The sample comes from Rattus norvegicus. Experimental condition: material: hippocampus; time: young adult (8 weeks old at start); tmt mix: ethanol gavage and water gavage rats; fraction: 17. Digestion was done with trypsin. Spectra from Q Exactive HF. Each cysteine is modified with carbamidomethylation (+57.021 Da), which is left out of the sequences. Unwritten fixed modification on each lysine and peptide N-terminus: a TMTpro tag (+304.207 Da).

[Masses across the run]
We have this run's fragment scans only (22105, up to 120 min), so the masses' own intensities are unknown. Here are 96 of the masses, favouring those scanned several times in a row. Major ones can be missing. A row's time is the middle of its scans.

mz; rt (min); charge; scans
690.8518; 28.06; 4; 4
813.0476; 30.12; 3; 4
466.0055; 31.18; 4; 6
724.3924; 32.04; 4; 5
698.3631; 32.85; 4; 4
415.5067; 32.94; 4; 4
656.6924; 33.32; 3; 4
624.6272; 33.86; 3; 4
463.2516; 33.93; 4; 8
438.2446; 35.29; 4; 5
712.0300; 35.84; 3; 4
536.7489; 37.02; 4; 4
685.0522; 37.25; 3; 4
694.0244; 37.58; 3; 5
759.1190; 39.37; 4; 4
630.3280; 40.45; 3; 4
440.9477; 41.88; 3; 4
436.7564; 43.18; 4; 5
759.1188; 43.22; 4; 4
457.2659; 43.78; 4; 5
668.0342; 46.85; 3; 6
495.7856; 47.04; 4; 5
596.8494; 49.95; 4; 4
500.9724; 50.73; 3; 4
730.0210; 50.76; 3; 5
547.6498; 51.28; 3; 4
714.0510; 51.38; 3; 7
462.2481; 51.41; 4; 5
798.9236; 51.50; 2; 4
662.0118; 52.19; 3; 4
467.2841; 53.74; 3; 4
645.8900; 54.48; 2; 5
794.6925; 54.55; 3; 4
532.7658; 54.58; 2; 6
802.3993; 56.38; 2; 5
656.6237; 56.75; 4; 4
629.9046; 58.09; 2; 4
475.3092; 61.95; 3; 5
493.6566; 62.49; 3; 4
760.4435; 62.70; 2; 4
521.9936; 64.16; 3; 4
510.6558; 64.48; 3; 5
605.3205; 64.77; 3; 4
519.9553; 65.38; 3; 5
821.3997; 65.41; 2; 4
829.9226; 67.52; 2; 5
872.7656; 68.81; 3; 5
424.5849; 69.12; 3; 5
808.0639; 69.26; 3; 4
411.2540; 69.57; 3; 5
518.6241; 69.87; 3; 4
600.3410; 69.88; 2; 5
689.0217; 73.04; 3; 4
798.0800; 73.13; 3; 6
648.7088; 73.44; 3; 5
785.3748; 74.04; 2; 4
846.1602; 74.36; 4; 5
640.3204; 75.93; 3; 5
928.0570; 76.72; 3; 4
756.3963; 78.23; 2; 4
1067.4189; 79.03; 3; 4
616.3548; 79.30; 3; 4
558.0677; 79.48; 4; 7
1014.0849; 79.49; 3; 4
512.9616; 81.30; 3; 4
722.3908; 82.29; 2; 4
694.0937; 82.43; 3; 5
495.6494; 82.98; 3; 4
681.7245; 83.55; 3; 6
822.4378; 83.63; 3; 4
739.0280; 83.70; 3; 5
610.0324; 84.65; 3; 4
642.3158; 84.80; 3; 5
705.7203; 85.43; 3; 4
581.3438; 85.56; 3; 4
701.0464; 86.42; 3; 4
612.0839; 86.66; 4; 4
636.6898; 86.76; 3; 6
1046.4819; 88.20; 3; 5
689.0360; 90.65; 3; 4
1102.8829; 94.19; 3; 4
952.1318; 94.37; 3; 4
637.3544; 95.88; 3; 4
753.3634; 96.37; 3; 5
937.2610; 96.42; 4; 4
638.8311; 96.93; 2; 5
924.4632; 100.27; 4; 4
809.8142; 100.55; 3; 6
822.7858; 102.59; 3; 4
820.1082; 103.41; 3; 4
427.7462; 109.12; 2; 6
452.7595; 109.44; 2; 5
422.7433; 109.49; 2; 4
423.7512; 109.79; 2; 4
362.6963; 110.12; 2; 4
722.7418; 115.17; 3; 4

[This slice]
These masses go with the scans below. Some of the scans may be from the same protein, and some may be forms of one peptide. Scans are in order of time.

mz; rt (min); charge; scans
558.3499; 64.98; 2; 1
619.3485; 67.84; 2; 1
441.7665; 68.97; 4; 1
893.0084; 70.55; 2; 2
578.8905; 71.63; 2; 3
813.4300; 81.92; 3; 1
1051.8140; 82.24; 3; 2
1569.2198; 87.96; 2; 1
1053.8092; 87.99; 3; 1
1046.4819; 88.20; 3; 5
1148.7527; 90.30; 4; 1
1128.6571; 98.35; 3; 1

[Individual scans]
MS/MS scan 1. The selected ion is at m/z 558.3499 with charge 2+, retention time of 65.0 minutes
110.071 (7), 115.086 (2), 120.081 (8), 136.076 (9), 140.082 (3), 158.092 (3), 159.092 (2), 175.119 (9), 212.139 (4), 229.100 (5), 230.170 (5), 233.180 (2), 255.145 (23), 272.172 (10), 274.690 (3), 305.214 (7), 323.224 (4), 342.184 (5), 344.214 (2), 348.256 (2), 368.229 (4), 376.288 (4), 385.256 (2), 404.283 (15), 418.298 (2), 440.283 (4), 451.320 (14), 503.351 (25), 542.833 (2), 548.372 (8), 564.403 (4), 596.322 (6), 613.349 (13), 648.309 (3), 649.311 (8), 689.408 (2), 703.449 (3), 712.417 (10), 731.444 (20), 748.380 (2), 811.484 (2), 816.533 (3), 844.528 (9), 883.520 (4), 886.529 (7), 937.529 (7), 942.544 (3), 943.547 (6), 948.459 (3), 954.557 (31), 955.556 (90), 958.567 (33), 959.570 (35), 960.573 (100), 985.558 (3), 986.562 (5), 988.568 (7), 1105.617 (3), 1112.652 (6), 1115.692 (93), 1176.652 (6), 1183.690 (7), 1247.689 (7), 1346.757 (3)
Match: VVPMLPR (99%)
From: DIS3-like exonuclease 2 (Dis3l2, A0A0G2K6W6)
Marked peaks: y1-NH3 = 158.09 | y1 = 175.12 | y2-NH3 = 255.15 | y2 = 272.17 | tag ion = 305.21 | int. PML = 342.18 | y3-NH3 = 368.23 | a1 = 376.29 | y3 = 385.26 | b1 = 404.28 | b2 = 503.35 | y5-NH3 = 596.32 | y5 = 613.35 | a4 = 703.45 | y6 = 712.42 | b4 = 731.44 | a5 = 816.53 | b5 = 844.53 | precursor = 1115.69

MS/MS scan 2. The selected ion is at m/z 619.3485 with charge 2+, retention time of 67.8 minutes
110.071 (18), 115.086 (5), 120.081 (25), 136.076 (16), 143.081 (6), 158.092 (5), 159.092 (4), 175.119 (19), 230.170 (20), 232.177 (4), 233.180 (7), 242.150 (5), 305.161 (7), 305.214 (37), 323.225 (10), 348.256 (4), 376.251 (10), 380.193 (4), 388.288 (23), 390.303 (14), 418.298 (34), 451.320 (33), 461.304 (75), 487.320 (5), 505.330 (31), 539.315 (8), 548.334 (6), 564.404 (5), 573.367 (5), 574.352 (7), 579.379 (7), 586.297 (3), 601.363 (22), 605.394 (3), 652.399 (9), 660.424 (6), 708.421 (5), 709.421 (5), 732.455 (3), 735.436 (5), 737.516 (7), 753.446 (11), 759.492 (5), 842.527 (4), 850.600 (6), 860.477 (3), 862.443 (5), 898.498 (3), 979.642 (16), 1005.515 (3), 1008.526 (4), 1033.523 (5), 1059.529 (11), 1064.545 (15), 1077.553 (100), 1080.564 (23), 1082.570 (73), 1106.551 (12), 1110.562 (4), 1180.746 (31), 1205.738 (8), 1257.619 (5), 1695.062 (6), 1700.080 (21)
Match: AYLTYFR (90%)
From: Protein-L-isoaspartate O-methyltransferase domain-containing protein 1 (Pcmtd1, A0A8I5YBY9)
Marked peaks: immonium F = 120.08 | immonium Y = 136.08 | y1-NH3 = 158.09 | y1 = 175.12 | y2-NH3 = 305.16 | tag ion = 305.21 | a1 = 348.26 | b1 = 376.25 | b2 = 539.32 | y4 = 586.30 | b3 = 652.40 | b4-H2O = 735.44 | b4 = 753.45 | y6 = 862.44 | b5-H2O = 898.50

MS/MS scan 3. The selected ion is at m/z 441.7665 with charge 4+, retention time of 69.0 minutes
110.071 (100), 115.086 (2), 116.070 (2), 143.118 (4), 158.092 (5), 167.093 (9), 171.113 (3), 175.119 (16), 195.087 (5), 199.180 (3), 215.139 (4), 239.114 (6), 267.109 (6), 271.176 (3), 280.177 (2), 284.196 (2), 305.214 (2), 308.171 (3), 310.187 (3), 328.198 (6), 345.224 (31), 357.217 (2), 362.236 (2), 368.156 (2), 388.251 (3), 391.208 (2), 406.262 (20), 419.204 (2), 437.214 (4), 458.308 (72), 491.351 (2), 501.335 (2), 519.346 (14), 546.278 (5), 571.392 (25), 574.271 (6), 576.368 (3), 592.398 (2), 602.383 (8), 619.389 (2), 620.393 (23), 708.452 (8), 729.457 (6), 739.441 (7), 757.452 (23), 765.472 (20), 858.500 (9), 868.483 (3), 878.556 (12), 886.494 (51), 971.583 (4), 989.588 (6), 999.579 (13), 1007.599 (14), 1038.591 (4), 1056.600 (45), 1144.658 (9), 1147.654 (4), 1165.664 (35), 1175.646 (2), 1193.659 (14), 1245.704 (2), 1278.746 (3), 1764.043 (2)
Match: TLTHEIGHILGLR (99%)
From: Archaemetzincin-2 (Amz2, Q400C7)
Marked peaks: immonium H = 110.07 | int. IG-CO = 143.12 | y1-NH3 = 158.09 | int. GH-CO = 167.09 | int. IG = 171.11 | y1 = 175.12 | int. GH = 195.09 | int. LT = 215.14 | int. TH = 239.11 | int. HE = 267.11 | y2-NH3 = 271.18 | int. ILG = 284.20 | tag ion = 305.21 | int. IGH = 308.17 | y3-NH3 = 328.20 | y3 = 345.22 | int. THE = 368.16 | b1 = 406.26 | int. HEIG = 437.21 | y4 = 458.31 | a2 = 491.35 | b2-H2O = 501.34 | b2 = 519.35 | y5 = 571.39 | a3 = 592.40 | b3-H2O = 602.38 | b3 = 620.39 | y6 = 708.45 | a4 = 729.46 | b4-H2O = 739.44 | b4 = 757.45 | y7 = 765.47 | a5 = 858.50 | b5-H2O = 868.48 | y8 = 878.56 | b5 = 886.49 | a6 = 971.58 | y9-H2O = 989.59 | b6 = 999.58 | y9 = 1007.60 | b7-H2O = 1038.59 | b7 = 1056.60 | y10 = 1144.66 | a8 = 1165.66 | b8-H2O = 1175.65 | b8 = 1193.66 | y11 = 1245.70 | precursor = 1764.04

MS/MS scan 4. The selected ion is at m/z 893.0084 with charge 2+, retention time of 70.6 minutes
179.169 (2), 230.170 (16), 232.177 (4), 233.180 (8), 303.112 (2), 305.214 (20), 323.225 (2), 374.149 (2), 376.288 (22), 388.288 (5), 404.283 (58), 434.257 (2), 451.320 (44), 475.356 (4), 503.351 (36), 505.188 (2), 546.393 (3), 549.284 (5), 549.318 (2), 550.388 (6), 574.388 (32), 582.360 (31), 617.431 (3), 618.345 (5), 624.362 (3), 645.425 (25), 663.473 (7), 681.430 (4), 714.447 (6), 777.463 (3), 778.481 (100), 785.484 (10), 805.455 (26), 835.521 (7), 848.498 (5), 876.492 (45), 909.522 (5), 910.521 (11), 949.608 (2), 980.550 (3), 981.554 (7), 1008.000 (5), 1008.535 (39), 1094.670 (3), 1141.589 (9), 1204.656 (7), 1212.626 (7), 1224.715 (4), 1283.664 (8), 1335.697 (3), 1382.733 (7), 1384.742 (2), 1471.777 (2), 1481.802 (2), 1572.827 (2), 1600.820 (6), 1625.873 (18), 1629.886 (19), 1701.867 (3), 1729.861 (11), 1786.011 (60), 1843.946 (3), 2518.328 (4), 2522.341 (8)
Match: VVAACAMPVMK (99%)
From: NADH-ubiquinone oxidoreductase 75 kDa subunit, mitochondrial (Ndufs1, Q66HF1)
Marked peaks: int. AAC = 303.11 | tag ion = 305.21 | int. AACA = 374.15 | a1 = 376.29 | b1 = 404.28 | y1 = 451.32 | a2 = 475.36 | b2 = 503.35 | a3 = 546.39 | b3 = 574.39 | y2 = 582.36 | a4 = 617.43 | b4 = 645.43 | y3 = 681.43 | a5 = 777.46 | y4 = 778.48 | b5 = 805.46 | a6 = 848.50 | b6 = 876.49 | y5 = 909.52 | y6 = 980.55

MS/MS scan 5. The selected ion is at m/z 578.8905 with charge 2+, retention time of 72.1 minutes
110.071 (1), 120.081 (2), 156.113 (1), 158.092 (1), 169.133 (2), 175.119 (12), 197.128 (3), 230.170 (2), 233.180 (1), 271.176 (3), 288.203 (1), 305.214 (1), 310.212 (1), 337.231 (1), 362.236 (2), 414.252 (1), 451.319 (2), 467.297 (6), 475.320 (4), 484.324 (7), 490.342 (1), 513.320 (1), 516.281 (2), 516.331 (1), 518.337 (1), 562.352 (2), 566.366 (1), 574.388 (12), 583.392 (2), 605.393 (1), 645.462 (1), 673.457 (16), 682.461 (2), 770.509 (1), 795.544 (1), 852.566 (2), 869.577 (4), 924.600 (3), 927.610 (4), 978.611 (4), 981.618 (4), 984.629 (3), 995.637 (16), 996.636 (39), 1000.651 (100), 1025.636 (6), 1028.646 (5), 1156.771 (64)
Match: GLVVPVIR (99%)
From: Dihydrolipoyllysine-residue succinyltransferase component of 2-oxoglutarate dehydrogenase complex, mitochondrial (Dlst, Q01205)
Marked peaks: y1-NH3 = 158.09 | y1 = 175.12 | y2-NH3 = 271.18 | y2 = 288.20 | tag ion = 305.21 | int. PVI = 310.21 | b1 = 362.24 | y4-NH3 = 467.30 | b2 = 475.32 | y4 = 484.32 | y5-NH3 = 566.37 | b3 = 574.39 | y5 = 583.39 | a4 = 645.46 | b4 = 673.46 | y6 = 682.46 | b5 = 770.51 | y7 = 795.54 | b6 = 869.58 | precursor = 1156.77

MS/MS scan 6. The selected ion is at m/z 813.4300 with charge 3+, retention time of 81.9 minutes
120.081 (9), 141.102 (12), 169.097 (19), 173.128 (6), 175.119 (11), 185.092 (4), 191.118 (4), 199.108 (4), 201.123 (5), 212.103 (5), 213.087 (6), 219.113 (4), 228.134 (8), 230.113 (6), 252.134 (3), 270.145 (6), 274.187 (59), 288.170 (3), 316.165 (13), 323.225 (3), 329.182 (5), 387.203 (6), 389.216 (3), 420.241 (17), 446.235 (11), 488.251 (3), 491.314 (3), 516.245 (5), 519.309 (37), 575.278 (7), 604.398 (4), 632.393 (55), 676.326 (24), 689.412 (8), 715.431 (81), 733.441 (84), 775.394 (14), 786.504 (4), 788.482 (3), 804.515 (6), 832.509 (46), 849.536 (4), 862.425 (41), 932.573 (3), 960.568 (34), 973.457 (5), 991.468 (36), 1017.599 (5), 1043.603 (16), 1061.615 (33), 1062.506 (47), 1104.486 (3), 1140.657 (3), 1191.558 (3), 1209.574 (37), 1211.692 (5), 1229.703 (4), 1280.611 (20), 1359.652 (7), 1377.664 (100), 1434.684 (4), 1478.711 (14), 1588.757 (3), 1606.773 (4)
Match: DVITVQTPAFAESVTEGDVR (99%)
From: Dihydrolipoyllysine-residue succinyltransferase component of 2-oxoglutarate dehydrogenase complex, mitochondrial (Dlst, Q01205)
Marked peaks: immonium F = 120.08 | int. PA-CO = 141.10 | int. PA = 169.10 | int. TV-CO = 173.13 | y1 = 175.12 | int. AF-CO = 191.12 | int. TP = 199.11 | int. TV = 201.12 | int. QT-H2O = 212.10 | int. AF = 219.11 | int. VQ = 228.13 | int. QT = 230.11 | int. TPA-H2O = 252.13 | int. TPA = 270.15 | y2 = 274.19 | int. PAF = 316.17 | int. TVQ = 329.18 | int. PAFA = 387.20 | y3 = 389.22 | b1 = 420.24 | y4 = 446.24 | a2 = 491.31 | int. PAFAE = 516.25 | b2 = 519.31 | y5 = 575.28 | a3 = 604.40 | b3 = 632.39 | y6 = 676.33 | b4-H2O = 715.43 | b4 = 733.44 | y7 = 775.39 | a5 = 804.52 | b5 = 832.51 | y8 = 862.43 | a6 = 932.57 | b6 = 960.57 | y9-H2O = 973.46 | y9 = 991.47 | b7-H2O = 1043.60 | b7 = 1061.62 | y10 = 1062.51 | b8-H2O = 1140.66 | y11-H2O = 1191.56 | y11 = 1209.57 | b9-H2O = 1211.69 | b9 = 1229.70 | y12 = 1280.61 | y13-H2O = 1359.65 | y13 = 1377.66 | y14 = 1478.71 | y15-H2O = 1588.76 | y15 = 1606.77

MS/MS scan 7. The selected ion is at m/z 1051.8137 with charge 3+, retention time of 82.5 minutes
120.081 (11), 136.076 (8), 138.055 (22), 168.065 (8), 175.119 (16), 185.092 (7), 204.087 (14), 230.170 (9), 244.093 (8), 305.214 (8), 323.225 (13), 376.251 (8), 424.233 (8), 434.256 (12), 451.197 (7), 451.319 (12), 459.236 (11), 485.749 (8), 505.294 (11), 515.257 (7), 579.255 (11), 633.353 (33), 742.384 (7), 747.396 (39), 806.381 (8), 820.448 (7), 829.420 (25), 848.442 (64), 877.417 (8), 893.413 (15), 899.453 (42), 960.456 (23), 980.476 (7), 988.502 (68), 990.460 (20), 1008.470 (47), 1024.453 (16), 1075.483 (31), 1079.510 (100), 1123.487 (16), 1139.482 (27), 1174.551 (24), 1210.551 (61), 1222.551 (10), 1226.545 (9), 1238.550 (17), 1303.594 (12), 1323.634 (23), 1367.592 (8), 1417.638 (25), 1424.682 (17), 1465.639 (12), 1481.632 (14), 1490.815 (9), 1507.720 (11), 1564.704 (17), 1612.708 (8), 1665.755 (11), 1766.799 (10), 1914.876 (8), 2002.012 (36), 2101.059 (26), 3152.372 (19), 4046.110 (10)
Match: EAQNTCAMLTTFNEVDMSNIQEM[+15.9949]R (99%)
From: Dihydrolipoyllysine-residue succinyltransferase component of 2-oxoglutarate dehydrogenase complex, mitochondrial (Dlst, Q01205)
Marked peaks: immonium F = 120.08 | y1 = 175.12 | int. NE = 244.09 | tag ion = 305.21 | b1 = 434.26 | y3 = 451.20 | b2 = 505.29 | y4-CH4SO = 515.26 | y4 = 579.26 | b3 = 633.35 | y6-CH4SO = 742.38 | b4 = 747.40 | y6 = 806.38 | a5 = 820.45 | y7-CH4SO = 829.42 | b5 = 848.44 | y7 = 893.41 | y8-CH4SO = 960.46 | a6 = 980.48 | b6-H2O = 990.46 | b6 = 1008.47 | y8 = 1024.45 | y9-CH4SO = 1075.48 | b7 = 1079.51 | y9 = 1139.48 | y10-CH4SO = 1174.55 | b8 = 1210.55 | y10 = 1238.55 | y11-CH4SO = 1303.59 | b9 = 1323.63 | y11 = 1367.59 | y12-CH4SO = 1417.64 | b10 = 1424.68 | y12 = 1481.63 | b11-H2O = 1507.72 | y13-CH4SO = 1564.70 | y14-CH4SO = 1665.76 | y15-CH4SO = 1766.80

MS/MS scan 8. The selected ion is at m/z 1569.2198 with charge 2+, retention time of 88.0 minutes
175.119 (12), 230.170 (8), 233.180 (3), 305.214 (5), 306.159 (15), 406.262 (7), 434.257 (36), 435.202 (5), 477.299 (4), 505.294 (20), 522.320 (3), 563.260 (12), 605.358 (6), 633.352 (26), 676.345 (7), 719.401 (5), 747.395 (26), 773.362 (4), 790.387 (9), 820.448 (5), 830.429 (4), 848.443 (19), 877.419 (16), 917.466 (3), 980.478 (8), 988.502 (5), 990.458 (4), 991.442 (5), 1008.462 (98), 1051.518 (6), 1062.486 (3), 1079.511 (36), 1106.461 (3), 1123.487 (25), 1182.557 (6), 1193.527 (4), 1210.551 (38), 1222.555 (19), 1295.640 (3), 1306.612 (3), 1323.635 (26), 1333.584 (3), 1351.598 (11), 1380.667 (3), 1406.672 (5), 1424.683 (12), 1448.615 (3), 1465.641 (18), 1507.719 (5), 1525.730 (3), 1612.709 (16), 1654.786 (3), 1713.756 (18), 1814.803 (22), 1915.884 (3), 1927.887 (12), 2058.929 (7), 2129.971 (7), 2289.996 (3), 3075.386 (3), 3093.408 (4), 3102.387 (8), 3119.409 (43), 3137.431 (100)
Against scan 7, this peptide measures about 15.99 Da lighter. Shared peaks include that scan's b3, b4, b5, b7, b8, b9, b10 and y1. Moved by the same mass: that scan's y3 to 435.20, y4 to 563.26, y6 to 790.39, y7 to 877.42, y9 to 1123.49.
Match: EAQNTCAMLTTFNEVDMSNIQEMR (99%)
From: Dihydrolipoyllysine-residue succinyltransferase component of 2-oxoglutarate dehydrogenase complex, mitochondrial (Dlst, Q01205)
Marked peaks: y1 = 175.12 | tag ion = 305.21 | y2 = 306.16 | a1 = 406.26 | b1 = 434.26 | y3 = 435.20 | a2 = 477.30 | b2 = 505.29 | y4 = 563.26 | a3 = 605.36 | b3 = 633.35 | y5 = 676.35 | a4 = 719.40 | b4 = 747.40 | y6-NH3 = 773.36 | y6 = 790.39 | a5 = 820.45 | b5-H2O = 830.43 | b5 = 848.44 | y7 = 877.42 | b6-H2O = 990.46 | b6-NH3 = 991.44 | a7 = 1051.52 | b7-NH3 = 1062.49 | b7 = 1079.51 | y9-NH3 = 1106.46 | y9 = 1123.49 | a8 = 1182.56 | b8-NH3 = 1193.53 | b8 = 1210.55 | y10 = 1222.56 | a9 = 1295.64 | b9-NH3 = 1306.61 | b9 = 1323.64 | y11-H2O = 1333.58 | y11 = 1351.60 | b10-H2O = 1406.67 | b10 = 1424.68 | y12-NH3 = 1448.62 | y12 = 1465.64 | b11-H2O = 1507.72 | b11 = 1525.73 | y13 = 1612.71 | b12-H2O = 1654.79 | y14 = 1713.76 | y15 = 1814.80 | b14 = 1915.88 | y16 = 1927.89 | y17 = 2058.93 | b16 = 2129.97 | y19 = 2290.00 | precursor = 3137.43

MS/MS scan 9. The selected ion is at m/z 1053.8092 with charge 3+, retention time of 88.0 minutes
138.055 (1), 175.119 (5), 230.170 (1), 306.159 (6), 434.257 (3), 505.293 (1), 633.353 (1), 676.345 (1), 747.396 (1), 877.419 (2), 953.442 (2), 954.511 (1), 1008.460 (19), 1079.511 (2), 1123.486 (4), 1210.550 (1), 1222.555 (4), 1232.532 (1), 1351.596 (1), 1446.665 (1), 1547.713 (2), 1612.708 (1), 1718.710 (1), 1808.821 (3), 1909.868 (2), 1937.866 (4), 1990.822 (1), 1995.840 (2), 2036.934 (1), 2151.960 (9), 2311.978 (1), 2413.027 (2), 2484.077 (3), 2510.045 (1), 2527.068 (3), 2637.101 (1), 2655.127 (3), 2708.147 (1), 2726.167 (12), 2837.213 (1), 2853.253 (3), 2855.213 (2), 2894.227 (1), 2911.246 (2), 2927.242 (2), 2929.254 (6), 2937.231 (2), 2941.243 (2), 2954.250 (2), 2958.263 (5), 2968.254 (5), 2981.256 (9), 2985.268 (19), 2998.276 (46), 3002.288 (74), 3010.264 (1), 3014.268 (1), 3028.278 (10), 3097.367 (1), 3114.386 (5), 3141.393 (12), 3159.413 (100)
Match: unassigned

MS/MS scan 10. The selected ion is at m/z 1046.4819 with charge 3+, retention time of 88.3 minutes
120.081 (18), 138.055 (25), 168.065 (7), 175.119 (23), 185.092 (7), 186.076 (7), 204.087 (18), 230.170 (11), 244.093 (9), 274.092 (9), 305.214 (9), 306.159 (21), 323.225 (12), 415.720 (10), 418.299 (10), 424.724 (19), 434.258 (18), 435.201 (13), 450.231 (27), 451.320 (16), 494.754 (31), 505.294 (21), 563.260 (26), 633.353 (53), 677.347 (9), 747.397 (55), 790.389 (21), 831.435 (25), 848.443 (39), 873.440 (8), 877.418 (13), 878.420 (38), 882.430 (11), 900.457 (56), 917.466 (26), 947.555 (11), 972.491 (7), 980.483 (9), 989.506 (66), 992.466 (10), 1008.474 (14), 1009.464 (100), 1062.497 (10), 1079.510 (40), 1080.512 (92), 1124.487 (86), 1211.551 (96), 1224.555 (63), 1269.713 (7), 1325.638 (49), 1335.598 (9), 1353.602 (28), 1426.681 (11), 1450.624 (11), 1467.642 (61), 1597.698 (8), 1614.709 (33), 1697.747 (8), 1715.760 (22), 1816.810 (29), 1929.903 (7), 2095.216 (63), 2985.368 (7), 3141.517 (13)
The same neutral mass as scan 8, in a different charge state and at about the same time. Recurring here: scan 8's b5, b7, y1, y2, y3, y4, y6 and y7.
Match: EAQNTCAMLTTFNEVDMSNIQEMR (99%)
From: Dihydrolipoyllysine-residue succinyltransferase component of 2-oxoglutarate dehydrogenase complex, mitochondrial (Dlst, Q01205)
Marked peaks: immonium F = 120.08 | y1 = 175.12 | tag ion = 305.21 | y2 = 306.16 | b1 = 434.26 | y3 = 435.20 | b2 = 505.29 | y4 = 563.26 | b3 = 633.35 | b4 = 747.40 | y6 = 790.39 | b5 = 848.44 | y7 = 877.42 | a6 = 980.48 | b6 = 1008.47 | b7 = 1079.51

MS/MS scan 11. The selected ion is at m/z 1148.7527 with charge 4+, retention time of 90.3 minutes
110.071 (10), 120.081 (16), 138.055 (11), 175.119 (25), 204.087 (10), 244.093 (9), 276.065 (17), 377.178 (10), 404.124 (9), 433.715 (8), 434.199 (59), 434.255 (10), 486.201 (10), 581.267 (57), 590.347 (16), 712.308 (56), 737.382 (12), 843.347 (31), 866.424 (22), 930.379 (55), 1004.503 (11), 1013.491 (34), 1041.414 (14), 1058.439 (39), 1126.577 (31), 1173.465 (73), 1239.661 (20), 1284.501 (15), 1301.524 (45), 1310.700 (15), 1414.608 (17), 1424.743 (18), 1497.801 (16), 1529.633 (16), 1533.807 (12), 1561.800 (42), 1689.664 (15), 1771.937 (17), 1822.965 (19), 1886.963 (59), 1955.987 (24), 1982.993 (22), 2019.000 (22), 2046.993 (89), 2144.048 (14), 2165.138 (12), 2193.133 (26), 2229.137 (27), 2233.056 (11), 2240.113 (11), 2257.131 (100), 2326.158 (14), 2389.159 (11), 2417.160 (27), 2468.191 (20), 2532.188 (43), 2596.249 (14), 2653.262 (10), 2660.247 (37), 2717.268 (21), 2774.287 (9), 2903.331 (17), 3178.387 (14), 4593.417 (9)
Match: EGVM[+15.9949]EFLLANHPLDCPICDQGGECDLQDQSMMFGSDR (99%)
From: NADH-ubiquinone oxidoreductase 75 kDa subunit, mitochondrial (Ndufs1, Q66HF1)
Marked peaks: immonium H = 110.07 | immonium F = 120.08 | y1 = 175.12 | int. DQ = 244.09 | int. DC = 276.07 | y3 = 377.18 | int. CDQ = 404.12 | y4 = 434.20 | b1 = 434.26 | int. PLDC = 486.20 | y5 = 581.27 | b3 = 590.35 | y6 = 712.31 | b4 = 737.38 | y7 = 843.35 | b5 = 866.42 | y8 = 930.38 | b6 = 1013.49 | y9-NH3 = 1041.41 | y9 = 1058.44 | b7 = 1126.58 | y10 = 1173.47 | b8 = 1239.66 | y11-NH3 = 1284.50 | y11 = 1301.52 | b9 = 1310.70 | y12 = 1414.61 | b10 = 1424.74 | b11-CH4SO = 1497.80 | y13 = 1529.63 | a11 = 1533.81 | b11 = 1561.80 | y14 = 1689.66 | b13 = 1771.94 | b14-CH4SO = 1822.97 | b14 = 1886.96 | b15-CH4SO = 1982.99 | a15 = 2019.00 | b15 = 2046.99 | b16 = 2144.05 | b17-CH4SO = 2193.13 | a17 = 2229.14 | b17-NH3 = 2240.11 | b17 = 2257.13 | a18 = 2389.16 | b18 = 2417.16 | b19-CH4SO = 2468.19 | b19 = 2532.19 | b20-CH4SO = 2596.25 | b21-CH4SO = 2653.26 | b20 = 2660.25 | b21 = 2717.27 | b22 = 2774.29 | b23 = 2903.33 | b25 = 3178.39

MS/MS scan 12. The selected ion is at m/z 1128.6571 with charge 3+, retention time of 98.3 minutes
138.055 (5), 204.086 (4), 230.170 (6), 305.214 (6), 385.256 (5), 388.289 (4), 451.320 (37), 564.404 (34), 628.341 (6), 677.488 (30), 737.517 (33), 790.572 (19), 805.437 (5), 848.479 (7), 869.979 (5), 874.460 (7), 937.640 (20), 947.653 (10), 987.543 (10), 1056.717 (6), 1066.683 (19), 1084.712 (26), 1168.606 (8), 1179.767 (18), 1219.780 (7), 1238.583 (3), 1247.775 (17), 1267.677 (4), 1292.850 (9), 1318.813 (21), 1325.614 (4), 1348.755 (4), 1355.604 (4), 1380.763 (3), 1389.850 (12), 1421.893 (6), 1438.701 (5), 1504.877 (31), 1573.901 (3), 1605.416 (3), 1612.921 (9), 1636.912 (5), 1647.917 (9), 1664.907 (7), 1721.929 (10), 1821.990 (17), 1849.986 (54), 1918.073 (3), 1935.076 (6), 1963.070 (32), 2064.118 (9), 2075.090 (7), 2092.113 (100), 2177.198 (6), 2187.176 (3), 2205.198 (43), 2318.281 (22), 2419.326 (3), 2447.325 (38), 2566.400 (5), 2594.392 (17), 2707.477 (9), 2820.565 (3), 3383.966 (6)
Match: KPLHYAADCGQLEILEFLLLK (99%)
From: Myotrophin (Mtpn, P62775)
Marked peaks: tag ion = 305.21 | y1 = 451.32 | y2 = 564.40 | y3 = 677.49 | b1 = 737.52 | y4 = 790.57 | y5 = 937.64 | b3 = 947.65 | a4 = 1056.72 | y6 = 1066.68 | b4 = 1084.71 | y7 = 1179.77 | a5 = 1219.78 | b5 = 1247.78 | y8 = 1292.85 | b6 = 1318.81 | b7 = 1389.85 | y9 = 1421.89 | b8 = 1504.88 | a9 = 1636.91 | b9 = 1664.91 | b10 = 1721.93 | a11 = 1821.99 | b11 = 1849.99 | a12 = 1935.08 | b12 = 1963.07 | a13 = 2064.12 | b13-NH3 = 2075.09 | b13 = 2092.11 | a14 = 2177.20 | b14-H2O = 2187.18 | b14 = 2205.20 | b15 = 2318.28 | a16 = 2419.33 | b16 = 2447.33 | a17 = 2566.40 | b17 = 2594.39 | b18 = 2707.48 | b19 = 2820.57 | precursor = 3383.97

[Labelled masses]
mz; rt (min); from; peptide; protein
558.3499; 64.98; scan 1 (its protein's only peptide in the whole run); VVPMLPR; Dis3l2 (rests on one peptide)
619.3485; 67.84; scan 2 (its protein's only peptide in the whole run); AYLTYFR; Pcmtd1 (rests on one peptide)
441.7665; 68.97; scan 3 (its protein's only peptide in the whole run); TLTHEIGHILGLR; Amz2 (rests on one peptide)
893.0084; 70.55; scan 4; VVAACAMPVMK; Ndufs1
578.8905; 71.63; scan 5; GLVVPVIR; Dlst
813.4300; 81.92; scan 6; DVITVQTPAFAESVTEGDVR; Dlst
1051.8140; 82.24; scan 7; EAQNTCAMLTTFNEVDMSNIQEM[+15.9949]R; Dlst
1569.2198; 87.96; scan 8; EAQNTCAMLTTFNEVDMSNIQEMR; Dlst
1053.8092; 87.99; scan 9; no label; -
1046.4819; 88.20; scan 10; EAQNTCAMLTTFNEVDMSNIQEMR; Dlst
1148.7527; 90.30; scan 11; EGVM[+15.9949]EFLLANHPLDCPICDQGGECDLQDQSMMFGSDR; Ndufs1
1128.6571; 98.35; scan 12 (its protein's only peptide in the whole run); KPLHYAADCGQLEILEFLLLK; Mtpn (rests on one peptide)

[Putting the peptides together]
- Scans 4 and 11: 2 peptides of NADH-ubiquinone oxidoreductase 75 kDa subunit, mitochondrial (Ndufs1, Q66HF1). These scans cover residues 88-98 and 114-150 of its 727 residues.
- Scans 5, 6, 7, 8 and 10: 3 peptides of Dihydrolipoyllysine-residue succinyltransferase component of 2-oxoglutarate dehydrogenase complex, mitochondrial (Dlst, Q01205). These scans cover residues 70-89, 241-264 and 327-334 of its 454 residues.